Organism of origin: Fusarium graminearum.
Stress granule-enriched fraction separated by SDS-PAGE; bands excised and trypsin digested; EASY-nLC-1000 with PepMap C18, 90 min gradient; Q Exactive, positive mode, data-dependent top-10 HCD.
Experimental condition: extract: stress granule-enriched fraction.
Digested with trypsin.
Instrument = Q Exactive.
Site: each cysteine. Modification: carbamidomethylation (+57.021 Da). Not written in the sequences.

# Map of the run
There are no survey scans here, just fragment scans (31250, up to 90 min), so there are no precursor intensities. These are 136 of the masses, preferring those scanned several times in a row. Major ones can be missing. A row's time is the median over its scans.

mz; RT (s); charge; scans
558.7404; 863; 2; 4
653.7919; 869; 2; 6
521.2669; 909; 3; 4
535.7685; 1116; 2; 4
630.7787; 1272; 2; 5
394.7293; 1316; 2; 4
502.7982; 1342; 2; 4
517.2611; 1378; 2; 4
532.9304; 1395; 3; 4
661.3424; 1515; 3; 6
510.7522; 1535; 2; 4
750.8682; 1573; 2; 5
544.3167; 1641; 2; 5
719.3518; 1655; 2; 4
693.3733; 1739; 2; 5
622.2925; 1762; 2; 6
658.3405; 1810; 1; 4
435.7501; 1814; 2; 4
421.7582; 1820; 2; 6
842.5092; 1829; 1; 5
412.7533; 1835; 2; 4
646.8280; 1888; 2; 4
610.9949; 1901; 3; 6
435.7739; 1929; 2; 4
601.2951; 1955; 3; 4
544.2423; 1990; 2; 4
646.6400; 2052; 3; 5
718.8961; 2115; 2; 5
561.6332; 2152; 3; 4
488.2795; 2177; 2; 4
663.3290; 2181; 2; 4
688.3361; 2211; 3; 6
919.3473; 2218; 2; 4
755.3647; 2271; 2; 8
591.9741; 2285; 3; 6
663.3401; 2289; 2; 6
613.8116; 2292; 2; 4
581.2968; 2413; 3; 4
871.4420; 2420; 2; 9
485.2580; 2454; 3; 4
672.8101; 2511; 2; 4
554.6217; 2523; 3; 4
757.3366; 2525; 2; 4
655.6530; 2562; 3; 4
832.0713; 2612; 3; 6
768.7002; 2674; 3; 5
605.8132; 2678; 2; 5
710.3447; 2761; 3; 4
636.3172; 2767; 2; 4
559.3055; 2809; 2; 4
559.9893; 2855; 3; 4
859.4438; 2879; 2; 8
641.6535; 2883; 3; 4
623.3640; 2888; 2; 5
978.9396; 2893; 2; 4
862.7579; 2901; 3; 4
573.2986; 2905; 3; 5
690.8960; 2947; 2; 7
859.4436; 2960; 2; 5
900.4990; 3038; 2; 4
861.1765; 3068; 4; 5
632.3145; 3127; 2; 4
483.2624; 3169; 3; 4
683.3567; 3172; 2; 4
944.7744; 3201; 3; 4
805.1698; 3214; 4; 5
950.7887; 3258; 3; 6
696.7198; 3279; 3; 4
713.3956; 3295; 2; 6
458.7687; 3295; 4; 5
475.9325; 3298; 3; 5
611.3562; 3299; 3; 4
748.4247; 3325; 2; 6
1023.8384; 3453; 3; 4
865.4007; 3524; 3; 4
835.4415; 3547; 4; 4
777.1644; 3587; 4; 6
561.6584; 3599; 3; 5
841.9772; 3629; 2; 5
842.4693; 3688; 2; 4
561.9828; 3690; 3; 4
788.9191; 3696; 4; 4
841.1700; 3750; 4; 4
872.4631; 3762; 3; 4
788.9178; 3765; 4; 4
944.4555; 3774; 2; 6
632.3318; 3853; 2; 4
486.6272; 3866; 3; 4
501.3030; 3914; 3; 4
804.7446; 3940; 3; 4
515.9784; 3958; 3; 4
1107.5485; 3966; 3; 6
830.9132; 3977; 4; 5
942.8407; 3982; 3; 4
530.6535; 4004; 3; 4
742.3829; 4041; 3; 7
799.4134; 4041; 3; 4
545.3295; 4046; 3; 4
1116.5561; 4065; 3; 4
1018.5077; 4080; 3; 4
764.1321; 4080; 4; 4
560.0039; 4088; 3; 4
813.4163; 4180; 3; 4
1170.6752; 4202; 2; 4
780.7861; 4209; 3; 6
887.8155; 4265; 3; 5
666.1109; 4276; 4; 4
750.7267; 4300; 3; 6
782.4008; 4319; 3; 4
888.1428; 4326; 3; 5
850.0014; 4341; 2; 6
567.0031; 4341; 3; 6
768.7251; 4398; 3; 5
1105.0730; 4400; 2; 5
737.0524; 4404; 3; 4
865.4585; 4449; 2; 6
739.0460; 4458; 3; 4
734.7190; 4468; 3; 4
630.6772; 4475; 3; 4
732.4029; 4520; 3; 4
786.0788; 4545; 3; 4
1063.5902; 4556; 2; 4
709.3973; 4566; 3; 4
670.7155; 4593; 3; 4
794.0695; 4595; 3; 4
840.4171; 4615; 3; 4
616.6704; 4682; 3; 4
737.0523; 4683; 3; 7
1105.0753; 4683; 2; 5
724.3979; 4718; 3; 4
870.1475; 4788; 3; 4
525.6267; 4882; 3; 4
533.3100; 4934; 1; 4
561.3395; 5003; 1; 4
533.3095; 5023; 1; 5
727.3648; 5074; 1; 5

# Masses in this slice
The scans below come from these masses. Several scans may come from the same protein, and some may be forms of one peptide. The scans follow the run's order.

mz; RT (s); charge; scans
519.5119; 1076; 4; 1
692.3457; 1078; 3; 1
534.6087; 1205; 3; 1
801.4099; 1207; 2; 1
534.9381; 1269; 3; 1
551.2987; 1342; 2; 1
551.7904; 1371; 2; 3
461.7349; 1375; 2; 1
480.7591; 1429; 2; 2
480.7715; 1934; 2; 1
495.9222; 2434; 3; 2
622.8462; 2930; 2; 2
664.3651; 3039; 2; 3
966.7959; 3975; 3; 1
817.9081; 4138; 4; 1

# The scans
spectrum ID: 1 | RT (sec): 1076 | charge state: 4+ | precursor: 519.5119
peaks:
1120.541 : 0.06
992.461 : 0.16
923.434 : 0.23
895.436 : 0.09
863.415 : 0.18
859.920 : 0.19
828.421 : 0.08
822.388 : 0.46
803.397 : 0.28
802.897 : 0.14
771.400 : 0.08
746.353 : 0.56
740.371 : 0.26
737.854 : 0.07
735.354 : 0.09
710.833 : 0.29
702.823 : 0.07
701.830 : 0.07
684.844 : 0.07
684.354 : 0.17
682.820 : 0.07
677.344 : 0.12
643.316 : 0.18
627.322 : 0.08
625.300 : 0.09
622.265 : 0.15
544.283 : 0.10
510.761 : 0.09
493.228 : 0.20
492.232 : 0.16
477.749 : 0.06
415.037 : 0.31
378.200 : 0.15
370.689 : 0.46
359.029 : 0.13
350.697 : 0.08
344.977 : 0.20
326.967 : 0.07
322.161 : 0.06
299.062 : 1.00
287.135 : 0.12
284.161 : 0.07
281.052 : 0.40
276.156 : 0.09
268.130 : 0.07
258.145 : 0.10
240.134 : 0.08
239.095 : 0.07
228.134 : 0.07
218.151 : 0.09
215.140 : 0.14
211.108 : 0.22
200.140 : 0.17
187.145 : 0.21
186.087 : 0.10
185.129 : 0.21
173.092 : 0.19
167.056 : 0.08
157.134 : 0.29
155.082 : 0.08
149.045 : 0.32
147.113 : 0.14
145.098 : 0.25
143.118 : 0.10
Explained peaks: 147.11 y1 +K; 276.16 y2 +E; 492.23 y4 +SE; 677.34 y6 +GK; 863.42 y8 +GE; 992.46 y9 +E; 1120.54 y10 +K; 625.30 y11 2+ +E; 710.83 y13 2+ +GN; 746.35 y14 2+ +A; 802.90 y15 2+ +L; 859.92 y16 2+ +N; 895.44 y17 2+ +A; 185.13 b2 +LA; 258.15 y2-H2O; 701.83 y13-H2O 2+; 157.13 a2; 287.14 internal TAN
Match: LATANLAGNEKEGEGKSEEK
Estimated probability: 0.99
Source protein: Eukaryotic translation initiation factor 3 subunit F (FUG_LOCUS35227, A0A2H3FKM3, Gibberella zeae)

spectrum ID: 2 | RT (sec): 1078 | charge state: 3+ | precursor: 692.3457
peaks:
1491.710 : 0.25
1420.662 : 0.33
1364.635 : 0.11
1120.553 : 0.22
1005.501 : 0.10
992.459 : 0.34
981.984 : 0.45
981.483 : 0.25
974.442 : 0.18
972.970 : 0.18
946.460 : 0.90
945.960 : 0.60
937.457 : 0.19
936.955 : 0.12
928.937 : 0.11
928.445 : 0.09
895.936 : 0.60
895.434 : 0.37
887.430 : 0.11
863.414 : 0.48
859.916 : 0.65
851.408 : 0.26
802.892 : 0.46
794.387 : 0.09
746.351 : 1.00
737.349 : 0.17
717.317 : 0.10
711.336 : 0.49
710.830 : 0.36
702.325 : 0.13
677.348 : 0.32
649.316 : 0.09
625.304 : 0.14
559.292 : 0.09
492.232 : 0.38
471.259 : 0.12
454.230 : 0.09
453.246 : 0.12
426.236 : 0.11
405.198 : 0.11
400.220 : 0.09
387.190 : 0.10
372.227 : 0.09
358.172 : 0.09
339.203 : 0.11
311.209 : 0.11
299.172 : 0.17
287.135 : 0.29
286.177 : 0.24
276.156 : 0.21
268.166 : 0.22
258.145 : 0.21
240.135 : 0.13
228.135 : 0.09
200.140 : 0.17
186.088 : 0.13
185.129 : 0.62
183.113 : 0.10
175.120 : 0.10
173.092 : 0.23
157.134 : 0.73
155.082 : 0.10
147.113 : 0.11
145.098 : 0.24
Same neutral mass as scan 1, in a different charge state and at about the same time. The peaks in common include scan 1's y9, y10, y11 2+, y13 2+, y14 2+, y15 2+, y16 2+ and y17 2+.
Explained peaks: 147.11 y1 +K; 276.16 y2 +E; 405.20 y3 +E; 492.23 y4 +S; 677.35 y6 +GK; 863.41 y8 +GE; 992.46 y9 +E; 1120.55 y10 +K; 625.30 y11 2+ +E; 1420.66 y13 +GN; 710.83 y13 2+; 1491.71 y14 +A; 746.35 y14 2+; 802.89 y15 2+ +L; 859.92 y16 2+ +N; 895.43 y17 2+ +A; 945.96 y18 2+ +T; 981.48 y19 2+ +A; 185.13 b2 +LA; 286.18 b3 +T; 471.26 b5 +AN; 258.15 y2-H2O; 387.19 y3-H2O; 974.44 y9-H2O; 702.33 y13-NH3 2+; 737.35 y14-H2O 2+; 794.39 y15-NH3 2+; 851.41 y16-NH3 2+; 936.96 y18-H2O 2+; 972.97 y19-NH3 2+; 268.17 b3-H2O; 339.20 b4-H2O; 453.25 b5-H2O; 454.23 b5-NH3; 157.13 a2; 145.10 internal AT-CO; 155.08 internal AT-H2O; 173.09 internal AT; 186.09 internal AN; 200.14 internal NL-CO; 228.14 internal NL; 287.14 internal TAN; 299.17 internal ANL; 358.17 internal ATAN; 400.22 internal TANL; 711.34 y13 2+ M+1; 895.94 y17 2+ M+1; 937.46 y18-H2O 2+ M+1; 946.46 y18 2+ M+1; 981.98 y19 2+ M+1
Match: LATANLAGNEKEGEGKSEEK
Estimated probability: 0.99
Source protein: Eukaryotic translation initiation factor 3 subunit F (FUG_LOCUS35227, A0A2H3FKM3, Gibberella zeae)

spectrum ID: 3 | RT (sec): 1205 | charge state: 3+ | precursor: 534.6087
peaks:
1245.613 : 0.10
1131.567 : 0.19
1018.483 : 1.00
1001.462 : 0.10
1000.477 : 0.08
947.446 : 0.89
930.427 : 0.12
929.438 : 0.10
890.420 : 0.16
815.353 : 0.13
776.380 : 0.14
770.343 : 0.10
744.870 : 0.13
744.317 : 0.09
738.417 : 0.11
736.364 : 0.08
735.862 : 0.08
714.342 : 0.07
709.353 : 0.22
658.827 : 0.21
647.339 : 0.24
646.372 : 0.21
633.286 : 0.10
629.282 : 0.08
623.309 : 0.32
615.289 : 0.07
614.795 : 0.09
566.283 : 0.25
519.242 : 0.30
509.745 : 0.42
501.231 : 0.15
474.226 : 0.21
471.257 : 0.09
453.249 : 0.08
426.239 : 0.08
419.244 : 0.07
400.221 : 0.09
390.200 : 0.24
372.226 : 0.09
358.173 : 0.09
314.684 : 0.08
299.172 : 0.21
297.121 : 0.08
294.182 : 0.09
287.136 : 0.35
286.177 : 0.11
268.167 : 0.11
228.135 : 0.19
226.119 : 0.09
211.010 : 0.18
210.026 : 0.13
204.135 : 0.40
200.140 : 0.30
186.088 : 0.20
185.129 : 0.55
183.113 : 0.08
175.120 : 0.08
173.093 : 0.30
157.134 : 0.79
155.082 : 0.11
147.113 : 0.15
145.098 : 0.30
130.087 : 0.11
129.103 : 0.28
Relative to scan 2, this peptide measures about 473.21 Da lighter. Shared peaks include that scan's b2, b3, b5 and y1. Shifted by that mass: scan 2's y6 to 204.14 (y2 here), y8 to 390.20 (y4 here), y9 to 519.24 (y5 here), y10 to 647.34 (y6 here), y13 to 947.45 (y9 here).
Explained peaks: 147.11 y1 +K; 204.14 y2 +G; 390.20 y4 +GE; 519.24 y5 +E; 647.34 y6 +K; 776.38 y7 +E; 890.42 y8 +N; 947.45 y9 +G; 474.23 y9 2+; 1018.48 y10 +A; 509.75 y10 2+; 1131.57 y11 +L; 566.28 y11 2+; 1245.61 y12 +N; 623.31 y12 2+; 658.83 y13 2+ +A; 709.35 y14 2+ +T; 744.87 y15 2+ +A; 185.13 b2 +LA; 286.18 b3 +T; 471.26 b5 +AN; 129.10 y1-H2O; 130.09 y1-NH3; 501.23 y5-H2O; 929.44 y9-H2O; 930.43 y9-NH3; 1000.48 y10-H2O; 1001.46 y10-NH3; 614.80 y12-NH3 2+; 735.86 y15-H2O 2+; 736.36 y15-NH3 2+; 268.17 b3-H2O; 453.25 b5-H2O; 157.13 a2; 145.10 internal AT-CO; 155.08 internal AT-H2O; 173.09 internal AT; 186.09 internal AN; 200.14 internal NL-CO; 228.14 internal NL; 287.14 internal TAN; 299.17 internal ANL; 358.17 internal ATAN; 400.22 internal TANL
Match: LATANLAGNEKEGEGK
Estimated probability: 0.99
Source protein: Eukaryotic translation initiation factor 3 subunit F (FUG_LOCUS35227, A0A2H3FKM3, Gibberella zeae)

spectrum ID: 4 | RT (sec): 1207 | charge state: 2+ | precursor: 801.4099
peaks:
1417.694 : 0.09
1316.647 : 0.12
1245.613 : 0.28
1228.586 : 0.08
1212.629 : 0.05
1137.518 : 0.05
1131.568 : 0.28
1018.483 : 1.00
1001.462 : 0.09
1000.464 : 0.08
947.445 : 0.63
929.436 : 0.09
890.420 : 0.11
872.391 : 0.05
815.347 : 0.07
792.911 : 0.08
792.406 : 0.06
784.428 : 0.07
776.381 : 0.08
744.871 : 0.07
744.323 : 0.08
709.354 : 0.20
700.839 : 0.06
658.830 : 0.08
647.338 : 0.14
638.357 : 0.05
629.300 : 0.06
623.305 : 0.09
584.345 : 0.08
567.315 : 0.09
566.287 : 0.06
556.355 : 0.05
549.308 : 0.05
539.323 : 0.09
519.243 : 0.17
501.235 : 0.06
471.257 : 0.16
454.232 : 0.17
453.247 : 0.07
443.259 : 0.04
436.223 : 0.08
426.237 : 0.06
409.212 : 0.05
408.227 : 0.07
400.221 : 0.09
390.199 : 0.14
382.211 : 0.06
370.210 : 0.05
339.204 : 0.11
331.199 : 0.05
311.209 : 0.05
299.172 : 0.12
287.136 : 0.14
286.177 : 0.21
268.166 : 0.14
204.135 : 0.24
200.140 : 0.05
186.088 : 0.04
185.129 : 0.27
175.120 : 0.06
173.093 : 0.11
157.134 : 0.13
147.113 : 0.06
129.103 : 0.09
The same neutral mass as scan 3, at another charge and at about the same time. Shared peaks include scan 3's y10, y11, y11 2+, y12, y12 2+, y13 2+, y14 2+ and y15 2+.
Explained peaks: 147.11 y1 +K; 204.14 y2 +G; 390.20 y4 +GE; 519.24 y5 +E; 647.34 y6 +K; 776.38 y7 +E; 890.42 y8 +N; 947.45 y9 +G; 1018.48 y10 +A; 1131.57 y11 +L; 566.29 y11 2+; 1245.61 y12 +N; 623.31 y12 2+; 1316.65 y13 +A; 658.83 y13 2+; 1417.69 y14 +T; 709.35 y14 2+; 744.87 y15 2+ +A; 185.13 b2 +LA; 286.18 b3 +T; 471.26 b5 +AN; 584.35 b6 +L; 1212.63 b12; 129.10 y1-H2O; 501.24 y5-H2O; 929.44 y9-H2O; 1000.46 y10-H2O; 1001.46 y10-NH3; 1228.59 y12-NH3; 700.84 y14-NH3 2+; 268.17 b3-H2O; 339.20 b4-H2O; 453.25 b5-H2O; 454.23 b5-NH3; 567.32 b6-NH3; 638.36 b7-NH3; 157.13 a2; 443.26 a5; 792.41 precursor-H2O 2+; 173.09 internal AT; 186.09 internal AN; 287.14 internal TAN; 299.17 internal ANL; 370.21 internal ANLA; 400.22 internal TANL; 792.91 precursor-H2O 2+ M+1
Match: LATANLAGNEKEGEGK
Estimated probability: 0.99
Source protein: Eukaryotic translation initiation factor 3 subunit F (FUG_LOCUS35227, A0A2H3FKM3, Gibberella zeae)

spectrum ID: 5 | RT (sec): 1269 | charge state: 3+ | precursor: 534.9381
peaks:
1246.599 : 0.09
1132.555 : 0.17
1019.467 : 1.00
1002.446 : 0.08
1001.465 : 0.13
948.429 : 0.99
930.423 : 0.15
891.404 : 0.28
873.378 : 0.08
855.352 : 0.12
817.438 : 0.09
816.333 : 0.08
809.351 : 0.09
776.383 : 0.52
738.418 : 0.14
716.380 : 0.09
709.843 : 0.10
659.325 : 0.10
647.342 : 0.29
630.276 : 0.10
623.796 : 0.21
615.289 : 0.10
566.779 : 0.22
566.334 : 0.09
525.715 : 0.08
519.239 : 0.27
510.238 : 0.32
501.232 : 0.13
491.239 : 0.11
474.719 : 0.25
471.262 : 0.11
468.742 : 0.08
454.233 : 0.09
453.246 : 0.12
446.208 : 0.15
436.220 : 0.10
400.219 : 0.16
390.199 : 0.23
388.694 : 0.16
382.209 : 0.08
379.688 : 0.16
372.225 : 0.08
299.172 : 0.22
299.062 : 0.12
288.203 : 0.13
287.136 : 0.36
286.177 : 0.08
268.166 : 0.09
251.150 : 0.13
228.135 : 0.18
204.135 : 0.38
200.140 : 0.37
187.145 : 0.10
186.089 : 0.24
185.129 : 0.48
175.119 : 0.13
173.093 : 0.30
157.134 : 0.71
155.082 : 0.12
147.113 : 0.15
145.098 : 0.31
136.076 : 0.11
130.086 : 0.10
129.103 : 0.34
Against scan 4, the neutral mass is about 0.99 Da heavier. Shared peaks include scan 4's b3, b5, y1, y2, y4, y5, y6 and y7. Shifted by that mass, divided by the ion's charge: scan 4's y8 to 891.40, y9 to 948.43, y10 to 1019.47, y11 to 1132.56, y11 2+ to 566.78.
Explained peaks: 147.11 y1 +K; 204.14 y2 +G; 390.20 y4 +GE; 519.24 y5 +E; 647.34 y6 +K; 776.38 y7 +E; 388.69 y7 2+; 891.40 y8 +N(+0.98); 446.21 y8 2+; 948.43 y9 +G; 474.72 y9 2+; 1019.47 y10 +A; 510.24 y10 2+; 1132.56 y11 +L; 566.78 y11 2+; 1246.60 y12 +N; 623.80 y12 2+; 659.33 y13 2+ +A; 709.84 y14 2+ +T; 185.13 b2 +LA; 286.18 b3 +T; 471.26 b5 +AN; 129.10 y1-H2O; 130.09 y1-NH3; 501.23 y5-H2O; 379.69 y7-H2O 2+; 930.42 y9-H2O; 1001.47 y10-H2O; 1002.45 y10-NH3; 615.29 y12-NH3 2+; 268.17 b3-H2O; 453.25 b5-H2O; 454.23 b5-NH3; 566.33 b6-H2O; 157.13 a2; 145.10 internal AT-CO; 155.08 internal AT-H2O; 173.09 internal AT; 186.09 internal AN; 200.14 internal NL-CO; 228.14 internal NL; 287.14 internal TAN; 299.17 internal ANL; 400.22 internal TANL
Match: LATANLAGN(+0.98)EKEGEGK
Estimated probability: 0.99
Source protein: Eukaryotic translation initiation factor 3 subunit F (FUG_LOCUS35227, A0A2H3FKM3, Gibberella zeae)

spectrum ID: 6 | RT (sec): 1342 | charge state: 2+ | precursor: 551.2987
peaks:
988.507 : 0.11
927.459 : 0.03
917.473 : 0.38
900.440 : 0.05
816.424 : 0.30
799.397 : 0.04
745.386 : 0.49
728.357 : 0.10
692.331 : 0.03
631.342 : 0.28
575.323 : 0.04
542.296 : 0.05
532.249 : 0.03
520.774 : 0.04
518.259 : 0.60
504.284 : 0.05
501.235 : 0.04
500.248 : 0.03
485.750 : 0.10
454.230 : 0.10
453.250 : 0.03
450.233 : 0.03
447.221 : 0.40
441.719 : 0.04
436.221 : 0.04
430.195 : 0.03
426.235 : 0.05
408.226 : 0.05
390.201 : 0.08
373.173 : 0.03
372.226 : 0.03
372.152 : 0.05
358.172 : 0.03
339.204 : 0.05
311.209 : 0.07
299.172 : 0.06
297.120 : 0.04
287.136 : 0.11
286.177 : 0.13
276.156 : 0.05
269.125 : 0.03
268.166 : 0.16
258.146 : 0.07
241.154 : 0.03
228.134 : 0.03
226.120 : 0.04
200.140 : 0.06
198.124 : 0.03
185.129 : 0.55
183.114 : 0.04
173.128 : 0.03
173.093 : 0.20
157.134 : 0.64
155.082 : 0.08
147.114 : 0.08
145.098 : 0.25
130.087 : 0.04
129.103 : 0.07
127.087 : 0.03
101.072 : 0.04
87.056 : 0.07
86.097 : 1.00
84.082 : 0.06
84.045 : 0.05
Relative to scan 3, the neutral mass is about 500.22 Da lighter. Recurring here: that scan's b2, b3 and y1. Shifted by that mass: scan 3's y7 to 276.16 (y2 here), y8 to 390.20 (y3 here), y9 to 447.22 (y4 here), y10 to 518.26 (y5 here), y11 to 631.34 (y6 here).
Explained peaks: 147.11 y1 +K; 276.16 y2 +E; 390.20 y3 +N; 447.22 y4 +G; 518.26 y5 +A; 631.34 y6 +L; 745.39 y7 +N; 816.42 y8 +A; 917.47 y9 +T; 988.51 y10 +A; 185.13 b2 +LA; 286.18 b3 +T; 129.10 y1-H2O; 130.09 y1-NH3; 258.15 y2-H2O; 373.17 y3-NH3; 430.20 y4-NH3; 500.25 y5-H2O; 501.24 y5-NH3; 728.36 y7-NH3; 799.40 y8-NH3; 900.44 y9-NH3; 450.23 y9-H2O 2+; 485.75 y10-H2O 2+; 268.17 b3-H2O; 339.20 b4-H2O; 453.25 b5-H2O; 454.23 b5-NH3; 157.13 a2; 542.30 precursor-H2O 2+; 145.10 internal AT-CO; 155.08 internal AT-H2O; 173.09 internal AT; 200.14 internal NL-CO; 228.13 internal NL; 269.13 internal TAN-H2O; 287.14 internal TAN; 299.17 internal ANL; 358.17 internal ATAN; 372.15 internal AGNE; 84.05 immonium E-H2O; 84.08 immonium K-NH3; 86.10 immonium L/I; 87.06 immonium N
Match: LATANLAGNEK
Estimated probability: 0.99
Source protein: Eukaryotic translation initiation factor 3 subunit F (FUG_LOCUS35227, A0A2H3FKM3, Gibberella zeae)

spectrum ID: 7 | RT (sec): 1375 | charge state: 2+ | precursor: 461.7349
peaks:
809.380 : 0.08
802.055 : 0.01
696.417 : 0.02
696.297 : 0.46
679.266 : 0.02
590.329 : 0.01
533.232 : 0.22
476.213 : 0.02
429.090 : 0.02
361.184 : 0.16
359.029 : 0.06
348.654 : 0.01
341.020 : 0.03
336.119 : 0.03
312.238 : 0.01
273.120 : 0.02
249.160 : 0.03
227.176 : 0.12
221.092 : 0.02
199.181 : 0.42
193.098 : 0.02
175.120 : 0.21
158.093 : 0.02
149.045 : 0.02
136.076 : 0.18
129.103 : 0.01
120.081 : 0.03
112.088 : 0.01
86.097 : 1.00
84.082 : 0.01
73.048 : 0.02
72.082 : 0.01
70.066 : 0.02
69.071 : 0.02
Explained peaks: 175.12 y1 +R; 361.18 y3 +AD; 476.21 y4 +D; 533.23 y5 +G; 696.30 y6 +Y; 348.65 y6 2+; 809.38 y7 +L; 227.18 b2 +IL; 158.09 y1-NH3; 273.12 y2-NH3; 679.27 y6-NH3; 199.18 a2; 193.10 internal YG-CO; 221.09 internal YG; 336.12 internal YGD; 86.10 immonium L/I; 112.09 immonium R-NH3; 136.08 immonium Y
Match: ILYGDADR
Estimated probability: 0.99
Source protein: Eukaryotic translation initiation factor 3 subunit F (FUG_LOCUS35227, A0A2H3FKM3, Gibberella zeae)

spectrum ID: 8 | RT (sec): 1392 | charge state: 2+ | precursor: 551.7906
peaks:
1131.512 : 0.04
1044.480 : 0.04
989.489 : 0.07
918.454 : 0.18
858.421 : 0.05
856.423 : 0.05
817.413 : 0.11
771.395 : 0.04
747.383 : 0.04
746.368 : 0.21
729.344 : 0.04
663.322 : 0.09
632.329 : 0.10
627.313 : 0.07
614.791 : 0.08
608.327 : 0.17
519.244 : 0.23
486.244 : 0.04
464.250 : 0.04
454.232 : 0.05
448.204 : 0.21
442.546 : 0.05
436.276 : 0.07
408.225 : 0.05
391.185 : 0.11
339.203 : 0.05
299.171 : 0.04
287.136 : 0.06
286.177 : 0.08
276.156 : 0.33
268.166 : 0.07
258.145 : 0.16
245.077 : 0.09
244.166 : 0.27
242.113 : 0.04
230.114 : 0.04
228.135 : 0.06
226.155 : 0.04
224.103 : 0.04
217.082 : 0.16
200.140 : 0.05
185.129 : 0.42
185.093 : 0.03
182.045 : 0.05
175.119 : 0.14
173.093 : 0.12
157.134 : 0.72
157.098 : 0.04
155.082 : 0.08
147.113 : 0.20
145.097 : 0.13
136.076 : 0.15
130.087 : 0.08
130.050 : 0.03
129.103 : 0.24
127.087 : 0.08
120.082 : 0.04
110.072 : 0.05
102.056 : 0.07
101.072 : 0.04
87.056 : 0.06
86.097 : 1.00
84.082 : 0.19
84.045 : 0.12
Against scan 6, the neutral mass is about 0.98 Da heavier. Shared peaks include that scan's b2, b3, y1 and y2. Moved by the same mass: that scan's y3 to 391.19, y4 to 448.20, y5 to 519.24, y6 to 632.33, y7 to 746.37.
Explained peaks: 147.11 y1 +K; 276.16 y2 +E; 391.19 y3 +N(+0.98); 448.20 y4 +G; 519.24 y5 +A; 632.33 y6 +L; 746.37 y7 +N; 817.41 y8 +A; 918.45 y9 +T; 989.49 y10 +A; 185.13 b2 +LA; 286.18 b3 +T; 129.10 y1-H2O; 130.09 y1-NH3; 258.15 y2-H2O; 729.34 y7-NH3; 486.24 y10-H2O 2+; 268.17 b3-H2O; 339.20 b4-H2O; 454.23 b5-NH3; 157.13 a2; 145.10 internal AT-CO; 155.08 internal AT-H2O; 173.09 internal AT; 200.14 internal NL-CO; 217.08 internal N(+0.98)E-CO; 228.14 internal NL; 245.08 internal N(+0.98)E; 287.14 internal TAN; 299.17 internal ANL; 84.05 immonium E-H2O; 84.08 immonium K-NH3; 86.10 immonium L/I; 87.06 immonium N; 102.06 immonium E
Match: LATANLAGN(+0.98)EK
Estimated probability: 0.99
Source protein: Eukaryotic translation initiation factor 3 subunit F (FUG_LOCUS35227, A0A2H3FKM3, Gibberella zeae)

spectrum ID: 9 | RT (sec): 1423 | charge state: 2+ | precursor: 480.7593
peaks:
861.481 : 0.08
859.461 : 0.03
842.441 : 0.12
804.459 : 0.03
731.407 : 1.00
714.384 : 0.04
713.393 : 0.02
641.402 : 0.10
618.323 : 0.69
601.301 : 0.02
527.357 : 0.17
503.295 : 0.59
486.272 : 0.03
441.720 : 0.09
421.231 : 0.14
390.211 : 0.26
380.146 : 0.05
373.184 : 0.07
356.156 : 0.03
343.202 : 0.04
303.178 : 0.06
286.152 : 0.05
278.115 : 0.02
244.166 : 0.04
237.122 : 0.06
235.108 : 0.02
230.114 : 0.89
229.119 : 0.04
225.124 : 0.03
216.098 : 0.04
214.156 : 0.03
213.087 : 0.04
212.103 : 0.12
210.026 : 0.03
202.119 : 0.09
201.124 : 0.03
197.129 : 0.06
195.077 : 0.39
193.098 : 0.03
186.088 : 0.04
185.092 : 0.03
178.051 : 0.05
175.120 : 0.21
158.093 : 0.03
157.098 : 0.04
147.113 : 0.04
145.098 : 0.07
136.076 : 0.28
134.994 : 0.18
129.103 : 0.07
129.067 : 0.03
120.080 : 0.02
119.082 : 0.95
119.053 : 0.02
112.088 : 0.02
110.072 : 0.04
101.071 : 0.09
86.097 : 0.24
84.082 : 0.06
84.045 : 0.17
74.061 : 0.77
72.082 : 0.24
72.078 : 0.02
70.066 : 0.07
Explained peaks: 175.12 y1 +R; 303.18 y2 +Q; 390.21 y3 +S; 503.30 y4 +L; 618.32 y5 +D; 731.41 y6 +I; 859.46 y7 +Q; 230.11 b2 +TQ; 343.20 b3 +I; 158.09 y1-NH3; 286.15 y2-NH3; 373.18 y3-NH3; 486.27 y4-NH3; 601.30 y5-NH3; 713.39 y6-H2O; 714.38 y6-NH3; 842.44 y7-NH3; 421.23 y7-H2O 2+; 212.10 b2-H2O; 213.09 b2-NH3; 74.06 a1; 202.12 a2; 201.12 internal LS; 216.10 internal SQ; 229.12 internal ID; 84.05 immonium Q-NH3; 86.10 immonium L/I; 101.07 immonium Q; 112.09 immonium R-NH3
Match: TQIDLSQR
Estimated probability: 0.99
Source protein: Eukaryotic translation initiation factor 3 subunit F (FUG_LOCUS35227, A0A2H3FKM3, Gibberella zeae)

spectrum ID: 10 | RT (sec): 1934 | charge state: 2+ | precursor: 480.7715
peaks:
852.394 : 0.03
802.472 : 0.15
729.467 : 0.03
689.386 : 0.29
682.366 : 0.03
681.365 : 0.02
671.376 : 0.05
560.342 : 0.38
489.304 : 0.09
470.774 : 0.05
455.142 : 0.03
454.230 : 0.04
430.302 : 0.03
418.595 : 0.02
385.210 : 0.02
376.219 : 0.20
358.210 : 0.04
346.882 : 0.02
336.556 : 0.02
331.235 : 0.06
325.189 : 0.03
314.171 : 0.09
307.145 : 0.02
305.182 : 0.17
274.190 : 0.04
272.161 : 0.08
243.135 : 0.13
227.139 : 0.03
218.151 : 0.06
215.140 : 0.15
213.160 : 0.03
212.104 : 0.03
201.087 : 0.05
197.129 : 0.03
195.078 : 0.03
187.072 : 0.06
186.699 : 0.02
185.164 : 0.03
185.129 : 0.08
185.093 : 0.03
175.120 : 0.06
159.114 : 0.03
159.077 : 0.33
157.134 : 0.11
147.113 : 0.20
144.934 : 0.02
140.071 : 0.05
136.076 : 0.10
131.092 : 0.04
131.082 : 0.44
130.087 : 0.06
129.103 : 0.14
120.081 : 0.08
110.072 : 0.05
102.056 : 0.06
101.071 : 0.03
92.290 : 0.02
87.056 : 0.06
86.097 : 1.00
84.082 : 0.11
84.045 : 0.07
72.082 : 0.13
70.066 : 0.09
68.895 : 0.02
Explained peaks: 147.11 y1 +K; 218.15 y2 +A; 305.18 y3 +S; 376.22 y4 +A; 489.30 y5 +I; 560.34 y6 +A; 689.39 y7 +E; 802.47 y8 +L; 159.08 b2 +SA; 272.16 b3 +L; 129.10 y1-H2O; 130.09 y1-NH3; 358.21 y4-H2O; 671.38 y7-H2O; 454.23 b5-H2O; 131.08 a2; 157.13 internal AL-CO; 185.13 internal AL; 201.09 internal EA; 215.14 internal LE-CO; 243.14 internal LE; 314.17 internal ALE; 385.21 internal ALEA; 84.05 immonium E-H2O; 84.08 immonium K-NH3; 86.10 immonium L/I; 102.06 immonium E
Match: SALEAIASAK
Estimated probability: 0.99
Source protein: Eukaryotic translation initiation factor 3 subunit F (FUG_LOCUS35227, A0A2H3FKM3, Gibberella zeae)

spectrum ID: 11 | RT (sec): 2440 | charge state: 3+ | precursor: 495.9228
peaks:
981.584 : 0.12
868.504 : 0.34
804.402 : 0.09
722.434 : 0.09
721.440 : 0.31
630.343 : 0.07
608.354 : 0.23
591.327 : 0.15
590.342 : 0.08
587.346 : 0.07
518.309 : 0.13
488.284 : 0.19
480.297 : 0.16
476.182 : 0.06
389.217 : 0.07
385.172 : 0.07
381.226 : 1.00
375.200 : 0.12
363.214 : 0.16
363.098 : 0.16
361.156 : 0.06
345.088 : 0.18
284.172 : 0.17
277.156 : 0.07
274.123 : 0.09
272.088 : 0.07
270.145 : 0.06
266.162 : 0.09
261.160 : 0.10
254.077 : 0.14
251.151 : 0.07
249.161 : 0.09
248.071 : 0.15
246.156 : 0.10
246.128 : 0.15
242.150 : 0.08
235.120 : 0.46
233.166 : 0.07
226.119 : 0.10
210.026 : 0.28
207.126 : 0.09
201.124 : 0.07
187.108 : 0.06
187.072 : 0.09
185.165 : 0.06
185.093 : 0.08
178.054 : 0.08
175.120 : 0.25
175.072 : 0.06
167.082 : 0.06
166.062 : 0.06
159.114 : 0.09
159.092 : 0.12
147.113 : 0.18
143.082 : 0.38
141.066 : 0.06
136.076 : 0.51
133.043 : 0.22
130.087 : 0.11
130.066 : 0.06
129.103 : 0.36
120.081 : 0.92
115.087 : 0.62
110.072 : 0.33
Explained peaks: 147.11 y1 +K; 284.17 y2 +H; 381.23 y3 +P; 480.30 y4 +V; 608.35 y5 +Q; 721.44 y6 +I; 868.50 y7 +F; 981.58 y8 +L; 143.08 b2 +AA; 129.10 y1-H2O; 130.09 y1-NH3; 266.16 y2-H2O; 363.21 y3-H2O; 591.33 y5-NH3; 115.09 a2; 187.07 internal AD; 207.13 internal PH-CO; 233.17 internal LF-CO; 235.12 internal PH; 242.15 internal IQ; 246.13 internal CL-CO; 248.07 internal SC; 261.16 internal LF; 274.12 internal CL; 345.09 internal DSC-H2O; 361.16 internal SCL; 363.10 internal DSC; 389.22 internal FIQ; 476.18 internal DSCL; 488.28 internal FIQV; 110.07 immonium H; 120.08 immonium F; 133.04 immonium C(cam)
Match: AADSCLFIQVPHK
Estimated probability: 0.99
Source protein: Eukaryotic translation initiation factor 3 subunit F (FUG_LOCUS35227, A0A2H3FKM3, Gibberella zeae)

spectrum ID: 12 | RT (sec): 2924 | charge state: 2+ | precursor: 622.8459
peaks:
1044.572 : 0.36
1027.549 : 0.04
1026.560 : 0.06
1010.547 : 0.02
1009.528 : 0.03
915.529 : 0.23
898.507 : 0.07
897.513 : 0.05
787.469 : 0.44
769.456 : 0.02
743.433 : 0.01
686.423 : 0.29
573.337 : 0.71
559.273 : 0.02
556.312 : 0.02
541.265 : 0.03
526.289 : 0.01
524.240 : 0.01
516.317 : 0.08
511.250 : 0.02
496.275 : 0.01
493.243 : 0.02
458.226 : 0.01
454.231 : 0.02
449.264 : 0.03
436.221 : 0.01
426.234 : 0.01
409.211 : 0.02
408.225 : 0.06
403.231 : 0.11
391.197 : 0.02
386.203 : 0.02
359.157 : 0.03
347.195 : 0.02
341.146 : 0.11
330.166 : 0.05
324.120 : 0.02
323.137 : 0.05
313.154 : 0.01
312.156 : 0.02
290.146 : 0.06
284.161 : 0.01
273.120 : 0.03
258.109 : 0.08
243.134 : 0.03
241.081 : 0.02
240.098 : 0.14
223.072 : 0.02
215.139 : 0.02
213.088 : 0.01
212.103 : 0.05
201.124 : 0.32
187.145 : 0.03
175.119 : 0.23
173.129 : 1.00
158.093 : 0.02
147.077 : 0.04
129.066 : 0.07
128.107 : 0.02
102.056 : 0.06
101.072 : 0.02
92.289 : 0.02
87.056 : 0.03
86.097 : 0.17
Explained peaks: 175.12 y1 +R; 290.15 y2 +D; 403.23 y3 +L; 516.32 y4 +L; 573.34 y5 +G; 686.42 y6 +I; 787.47 y7 +T; 915.53 y8 +Q; 1044.57 y9 +E; 201.12 b2 +SI; 330.17 b3 +E; 458.23 b4 +Q; 559.27 b5 +T; 158.09 y1-NH3; 273.12 y2-NH3; 386.20 y3-NH3; 556.31 y5-NH3; 769.46 y7-H2O; 897.51 y8-H2O; 898.51 y8-NH3; 449.26 y8-H2O 2+; 1026.56 y9-H2O; 1027.55 y9-NH3; 312.16 b3-H2O; 541.27 b5-H2O; 173.13 a2; 187.15 internal TI-CO; 215.14 internal TI; 240.10 internal EQ-H2O; 243.13 internal IE; 258.11 internal EQ; 341.15 internal EQT-H2O; 359.16 internal EQT; 86.10 immonium L/I; 101.07 immonium Q; 102.06 immonium E
Match: SIEQTIGLLDR
Estimated probability: 0.99
Source protein: Eukaryotic translation initiation factor 3 subunit F (FUG_LOCUS35227, A0A2H3FKM3, Gibberella zeae)

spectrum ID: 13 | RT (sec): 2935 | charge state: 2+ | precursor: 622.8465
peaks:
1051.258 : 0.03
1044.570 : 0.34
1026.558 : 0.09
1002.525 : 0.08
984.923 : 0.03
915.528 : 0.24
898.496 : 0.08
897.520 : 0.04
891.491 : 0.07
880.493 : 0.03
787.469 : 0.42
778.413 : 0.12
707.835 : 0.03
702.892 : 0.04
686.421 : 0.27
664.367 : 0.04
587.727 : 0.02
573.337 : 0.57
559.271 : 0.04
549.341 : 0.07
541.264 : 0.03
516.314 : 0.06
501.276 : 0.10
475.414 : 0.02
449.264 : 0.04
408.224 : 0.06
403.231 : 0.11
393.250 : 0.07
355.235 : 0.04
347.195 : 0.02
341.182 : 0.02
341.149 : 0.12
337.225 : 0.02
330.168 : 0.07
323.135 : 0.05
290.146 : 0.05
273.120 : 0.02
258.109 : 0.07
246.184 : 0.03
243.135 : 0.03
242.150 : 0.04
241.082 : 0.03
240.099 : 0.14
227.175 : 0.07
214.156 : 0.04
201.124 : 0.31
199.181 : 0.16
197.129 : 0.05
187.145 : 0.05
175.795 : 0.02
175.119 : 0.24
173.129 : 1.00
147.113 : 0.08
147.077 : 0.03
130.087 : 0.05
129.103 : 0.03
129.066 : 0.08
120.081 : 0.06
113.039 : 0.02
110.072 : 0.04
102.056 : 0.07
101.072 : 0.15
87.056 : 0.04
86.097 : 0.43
Same precursor as scan 12 and at about the same time. Recurring here: that scan's y2, y3, y4, y5, y6, y7, y8 and y9.
Explained peaks: 175.12 y1 +R; 290.15 y2 +D; 403.23 y3 +L; 516.31 y4 +L; 573.34 y5 +G; 686.42 y6 +I; 787.47 y7 +T; 915.53 y8 +Q; 1044.57 y9 +E; 201.12 b2 +SI; 330.17 b3 +E; 559.27 b5 +QT; 273.12 y2-NH3; 897.52 y8-H2O; 898.50 y8-NH3; 449.26 y8-H2O 2+; 1026.56 y9-H2O; 541.26 b5-H2O; 173.13 a2; 199.18 internal LL-CO; 227.18 internal LL; 240.10 internal EQ-H2O; 243.14 internal IE; 258.11 internal EQ; 86.10 immonium L/I; 101.07 immonium Q; 102.06 immonium E
Match: SIEQTIGLLDR
Estimated probability: 0.99
Source protein: Eukaryotic translation initiation factor 3 subunit F (FUG_LOCUS35227, A0A2H3FKM3, Gibberella zeae)

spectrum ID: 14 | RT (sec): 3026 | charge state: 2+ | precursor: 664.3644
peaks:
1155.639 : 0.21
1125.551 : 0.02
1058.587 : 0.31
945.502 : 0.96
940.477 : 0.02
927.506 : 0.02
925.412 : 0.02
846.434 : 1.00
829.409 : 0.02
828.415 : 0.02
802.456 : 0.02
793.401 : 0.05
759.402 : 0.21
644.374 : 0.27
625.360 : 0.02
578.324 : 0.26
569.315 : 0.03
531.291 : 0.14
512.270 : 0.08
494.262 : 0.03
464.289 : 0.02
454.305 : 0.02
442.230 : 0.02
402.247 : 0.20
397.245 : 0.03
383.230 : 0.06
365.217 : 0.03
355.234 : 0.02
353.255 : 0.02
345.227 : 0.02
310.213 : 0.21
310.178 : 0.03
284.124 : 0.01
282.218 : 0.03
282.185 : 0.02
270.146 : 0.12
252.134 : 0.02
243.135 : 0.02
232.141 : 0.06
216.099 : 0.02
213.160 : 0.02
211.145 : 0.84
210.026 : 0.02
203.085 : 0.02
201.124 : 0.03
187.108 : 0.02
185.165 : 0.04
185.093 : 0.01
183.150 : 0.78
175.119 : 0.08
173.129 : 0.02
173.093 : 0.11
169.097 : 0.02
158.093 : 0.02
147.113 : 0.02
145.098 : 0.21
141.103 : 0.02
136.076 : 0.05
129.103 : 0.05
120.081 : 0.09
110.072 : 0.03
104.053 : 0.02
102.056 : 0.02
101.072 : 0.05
Explained peaks: 175.12 y1 +R; 232.14 y2 +G; 345.23 y3 +L; 402.25 y4 +G; 531.29 y5 +E; 644.37 y6 +I; 759.40 y7 +D; 846.43 y8 +S; 945.50 y9 +V; 1058.59 y10 +L; 1155.64 y11 +P; 578.32 y11 2+; 173.09 b2 +TA; 270.15 b3 +P; 383.23 b4 +L; 158.09 y1-NH3; 829.41 y8-NH3; 569.32 y11-H2O 2+; 252.13 b3-H2O; 365.22 b4-H2O; 464.29 b5-H2O; 145.10 a2; 355.23 a4; 141.10 internal AP-CO; 169.10 internal AP; 183.15 internal PL-CO; 185.17 internal LV-CO; 187.11 internal VS; 211.15 internal PL; 213.16 internal LV; 243.14 internal IE; 282.19 internal APL; 310.21 internal PLV; 397.25 internal PLVS; 512.27 internal PLVSD; 625.36 internal PLVSDI; 102.06 immonium E
Match: TAPLVSDIEGLGR
Estimated probability: 0.99
Source protein: Eukaryotic translation initiation factor 3 subunit F (FUG_LOCUS35227, A0A2H3FKM3, Gibberella zeae)

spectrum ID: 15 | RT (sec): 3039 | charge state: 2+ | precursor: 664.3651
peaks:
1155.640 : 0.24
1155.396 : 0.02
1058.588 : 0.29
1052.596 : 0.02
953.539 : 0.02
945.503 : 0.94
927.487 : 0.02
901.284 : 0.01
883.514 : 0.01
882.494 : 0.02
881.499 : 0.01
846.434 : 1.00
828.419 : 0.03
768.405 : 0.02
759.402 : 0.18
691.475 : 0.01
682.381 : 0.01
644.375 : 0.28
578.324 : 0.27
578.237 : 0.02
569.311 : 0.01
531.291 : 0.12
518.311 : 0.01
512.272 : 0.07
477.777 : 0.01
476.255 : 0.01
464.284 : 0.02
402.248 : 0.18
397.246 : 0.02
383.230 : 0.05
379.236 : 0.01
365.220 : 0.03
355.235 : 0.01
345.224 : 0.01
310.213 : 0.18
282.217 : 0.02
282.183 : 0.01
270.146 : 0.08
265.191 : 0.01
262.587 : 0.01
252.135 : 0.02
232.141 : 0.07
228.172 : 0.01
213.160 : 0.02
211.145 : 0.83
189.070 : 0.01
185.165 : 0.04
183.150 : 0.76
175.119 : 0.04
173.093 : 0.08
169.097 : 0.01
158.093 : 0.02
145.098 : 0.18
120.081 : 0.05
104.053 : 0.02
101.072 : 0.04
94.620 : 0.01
The same precursor as scan 14 and at about the same time. Shared peaks include that scan's y5, y6, y7, y8, y9, y10, y11 and y11 2+.
Explained peaks: 175.12 y1 +R; 232.14 y2 +G; 345.22 y3 +L; 402.25 y4 +G; 531.29 y5 +E; 644.38 y6 +I; 759.40 y7 +D; 846.43 y8 +S; 945.50 y9 +V; 1058.59 y10 +L; 1155.64 y11 +P; 578.32 y11 2+; 173.09 b2 +TA; 270.15 b3 +P; 383.23 b4 +L; 158.09 y1-NH3; 828.42 y8-H2O; 927.49 y9-H2O; 252.14 b3-H2O; 365.22 b4-H2O; 464.28 b5-H2O; 145.10 a2; 355.24 a4; 169.10 internal AP; 183.15 internal PL-CO; 185.17 internal LV-CO; 211.15 internal PL; 213.16 internal LV; 282.18 internal APL; 310.21 internal PLV; 397.25 internal PLVS; 512.27 internal PLVSD
Match: TAPLVSDIEGLGR
Estimated probability: 0.99
Source protein: Eukaryotic translation initiation factor 3 subunit F (FUG_LOCUS35227, A0A2H3FKM3, Gibberella zeae)

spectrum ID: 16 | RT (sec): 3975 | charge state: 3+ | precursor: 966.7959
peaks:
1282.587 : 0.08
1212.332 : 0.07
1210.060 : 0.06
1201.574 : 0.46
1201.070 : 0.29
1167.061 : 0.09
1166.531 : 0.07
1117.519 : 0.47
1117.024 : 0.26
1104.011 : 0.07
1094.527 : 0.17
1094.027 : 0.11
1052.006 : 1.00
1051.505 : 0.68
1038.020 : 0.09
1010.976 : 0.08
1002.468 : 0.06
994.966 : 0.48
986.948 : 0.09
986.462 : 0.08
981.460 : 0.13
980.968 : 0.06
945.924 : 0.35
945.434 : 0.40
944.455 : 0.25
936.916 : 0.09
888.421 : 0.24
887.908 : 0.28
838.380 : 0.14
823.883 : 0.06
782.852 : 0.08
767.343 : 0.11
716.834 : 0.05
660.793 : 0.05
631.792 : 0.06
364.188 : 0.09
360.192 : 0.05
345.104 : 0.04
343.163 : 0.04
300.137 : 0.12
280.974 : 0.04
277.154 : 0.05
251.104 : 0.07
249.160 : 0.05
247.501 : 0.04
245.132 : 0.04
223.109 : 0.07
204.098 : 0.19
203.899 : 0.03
Explained peaks: 204.10 y2 +AN; 1282.59 b11; 767.34 b13 2+ +NH; 823.88 b14 2+ +I; 887.91 b15 2+ +Q; 945.43 b16 2+ +D; 994.97 b17 2+ +V; 1051.51 b18 2+ +L; 1117.02 b19 2+ +M; 1210.06 b21 2+ +VS; 888.42 b8-H2O; 936.92 b16-NH3 2+; 986.46 b17-NH3 2+; 1201.07 b21-H2O 2+; 1201.57 b21-NH3 2+; 223.11 internal SY-CO; 245.13 internal LM; 249.16 internal YL-CO; 251.10 internal SY; 277.15 internal YL; 343.16 internal QDV; 364.19 internal SYL; 1052.01 b18 2+ M+1; 1117.52 b19 2+ M+1
Match: VDPSQIEHDFNNHIQDVLMVSYLAN
Estimated probability: 0.90
Source protein: Eukaryotic translation initiation factor 3 subunit F (FUG_LOCUS35227, A0A2H3FKM3, Gibberella zeae)

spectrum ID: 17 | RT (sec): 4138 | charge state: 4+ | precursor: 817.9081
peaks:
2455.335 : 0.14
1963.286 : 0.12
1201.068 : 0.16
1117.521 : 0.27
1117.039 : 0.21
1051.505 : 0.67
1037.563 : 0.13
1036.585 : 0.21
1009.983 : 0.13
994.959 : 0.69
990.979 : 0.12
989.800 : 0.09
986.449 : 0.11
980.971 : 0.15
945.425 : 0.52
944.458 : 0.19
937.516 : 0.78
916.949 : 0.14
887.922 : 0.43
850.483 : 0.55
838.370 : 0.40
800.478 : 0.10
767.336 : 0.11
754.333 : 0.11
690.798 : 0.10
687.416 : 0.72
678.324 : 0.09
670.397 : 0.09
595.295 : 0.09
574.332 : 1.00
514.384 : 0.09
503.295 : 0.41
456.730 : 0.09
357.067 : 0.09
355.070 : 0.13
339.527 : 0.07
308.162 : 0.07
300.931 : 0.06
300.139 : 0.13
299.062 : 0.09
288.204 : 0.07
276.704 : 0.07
Against scan 16, this peptide measures about 370.24 Da heavier. The peaks in common include that scan's b13 2+, b15 2+, b16 2+, b17 2+, b18 2+ and b19 2+. Shifted by that mass: scan 16's y2 to 574.33 (y5 here).
Explained peaks: 288.20 y2 +IR; 503.30 y4 +NT; 574.33 y5 +A; 687.42 y6 +L; 850.48 y7 +Y; 937.52 y8 +S; 1036.59 y9 +V; 767.34 b13 2+; 887.92 b15 2+ +IQ; 945.43 b16 2+ +D; 994.96 b17 2+ +V; 1051.51 b18 2+ +L; 1117.04 b19 2+ +M; 670.40 y6-NH3; 986.45 b17-NH3 2+; 1201.07 b21-H2O 2+
Match: VDPSQIEHDFNNHIQDVLMVSYLANTIR
Estimated probability: 0.90
Source protein: Eukaryotic translation initiation factor 3 subunit F (FUG_LOCUS35227, A0A2H3FKM3, Gibberella zeae)

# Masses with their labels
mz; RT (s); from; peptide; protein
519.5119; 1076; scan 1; LATANLAGNEKEGEGKSEEK; Eukaryotic translation initiation factor 3 subunit F (A0A2H3FKM3)
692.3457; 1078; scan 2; LATANLAGNEKEGEGKSEEK; Eukaryotic translation initiation factor 3 subunit F (A0A2H3FKM3)
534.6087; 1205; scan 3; LATANLAGNEKEGEGK; Eukaryotic translation initiation factor 3 subunit F (A0A2H3FKM3)
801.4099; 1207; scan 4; LATANLAGNEKEGEGK; Eukaryotic translation initiation factor 3 subunit F (A0A2H3FKM3)
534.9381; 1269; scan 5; LATANLAGN(+0.98)EKEGEGK; Eukaryotic translation initiation factor 3 subunit F (A0A2H3FKM3)
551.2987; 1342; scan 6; LATANLAGNEK; Eukaryotic translation initiation factor 3 subunit F (A0A2H3FKM3)
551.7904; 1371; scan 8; LATANLAGN(+0.98)EK; Eukaryotic translation initiation factor 3 subunit F (A0A2H3FKM3)
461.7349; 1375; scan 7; ILYGDADR; Eukaryotic translation initiation factor 3 subunit F (A0A2H3FKM3)
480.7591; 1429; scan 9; TQIDLSQR; Eukaryotic translation initiation factor 3 subunit F (A0A2H3FKM3)
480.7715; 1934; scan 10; SALEAIASAK; Eukaryotic translation initiation factor 3 subunit F (A0A2H3FKM3)
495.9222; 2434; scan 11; AADSCLFIQVPHK; Eukaryotic translation initiation factor 3 subunit F (A0A2H3FKM3)
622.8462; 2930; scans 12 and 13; SIEQTIGLLDR; Eukaryotic translation initiation factor 3 subunit F (A0A2H3FKM3)
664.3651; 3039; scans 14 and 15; TAPLVSDIEGLGR; Eukaryotic translation initiation factor 3 subunit F (A0A2H3FKM3)
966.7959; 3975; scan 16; VDPSQIEHDFNNHIQDVLMVSYLAN; Eukaryotic translation initiation factor 3 subunit F (A0A2H3FKM3)
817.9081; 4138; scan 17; VDPSQIEHDFNNHIQDVLMVSYLANTIR; Eukaryotic translation initiation factor 3 subunit F (A0A2H3FKM3)

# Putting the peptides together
- Scans 1, 2, 3, 4, 5, 6, 7, 8, 9, 10, 11, 12, 13, 14, 15, 16 and 17: 11 peptides of Eukaryotic translation initiation factor 3 subunit F (FUG_LOCUS35227, A0A2H3FKM3, Gibberella zeae). These scans cover residues 177-207, 213-236 and 269-324 of its 361 residues.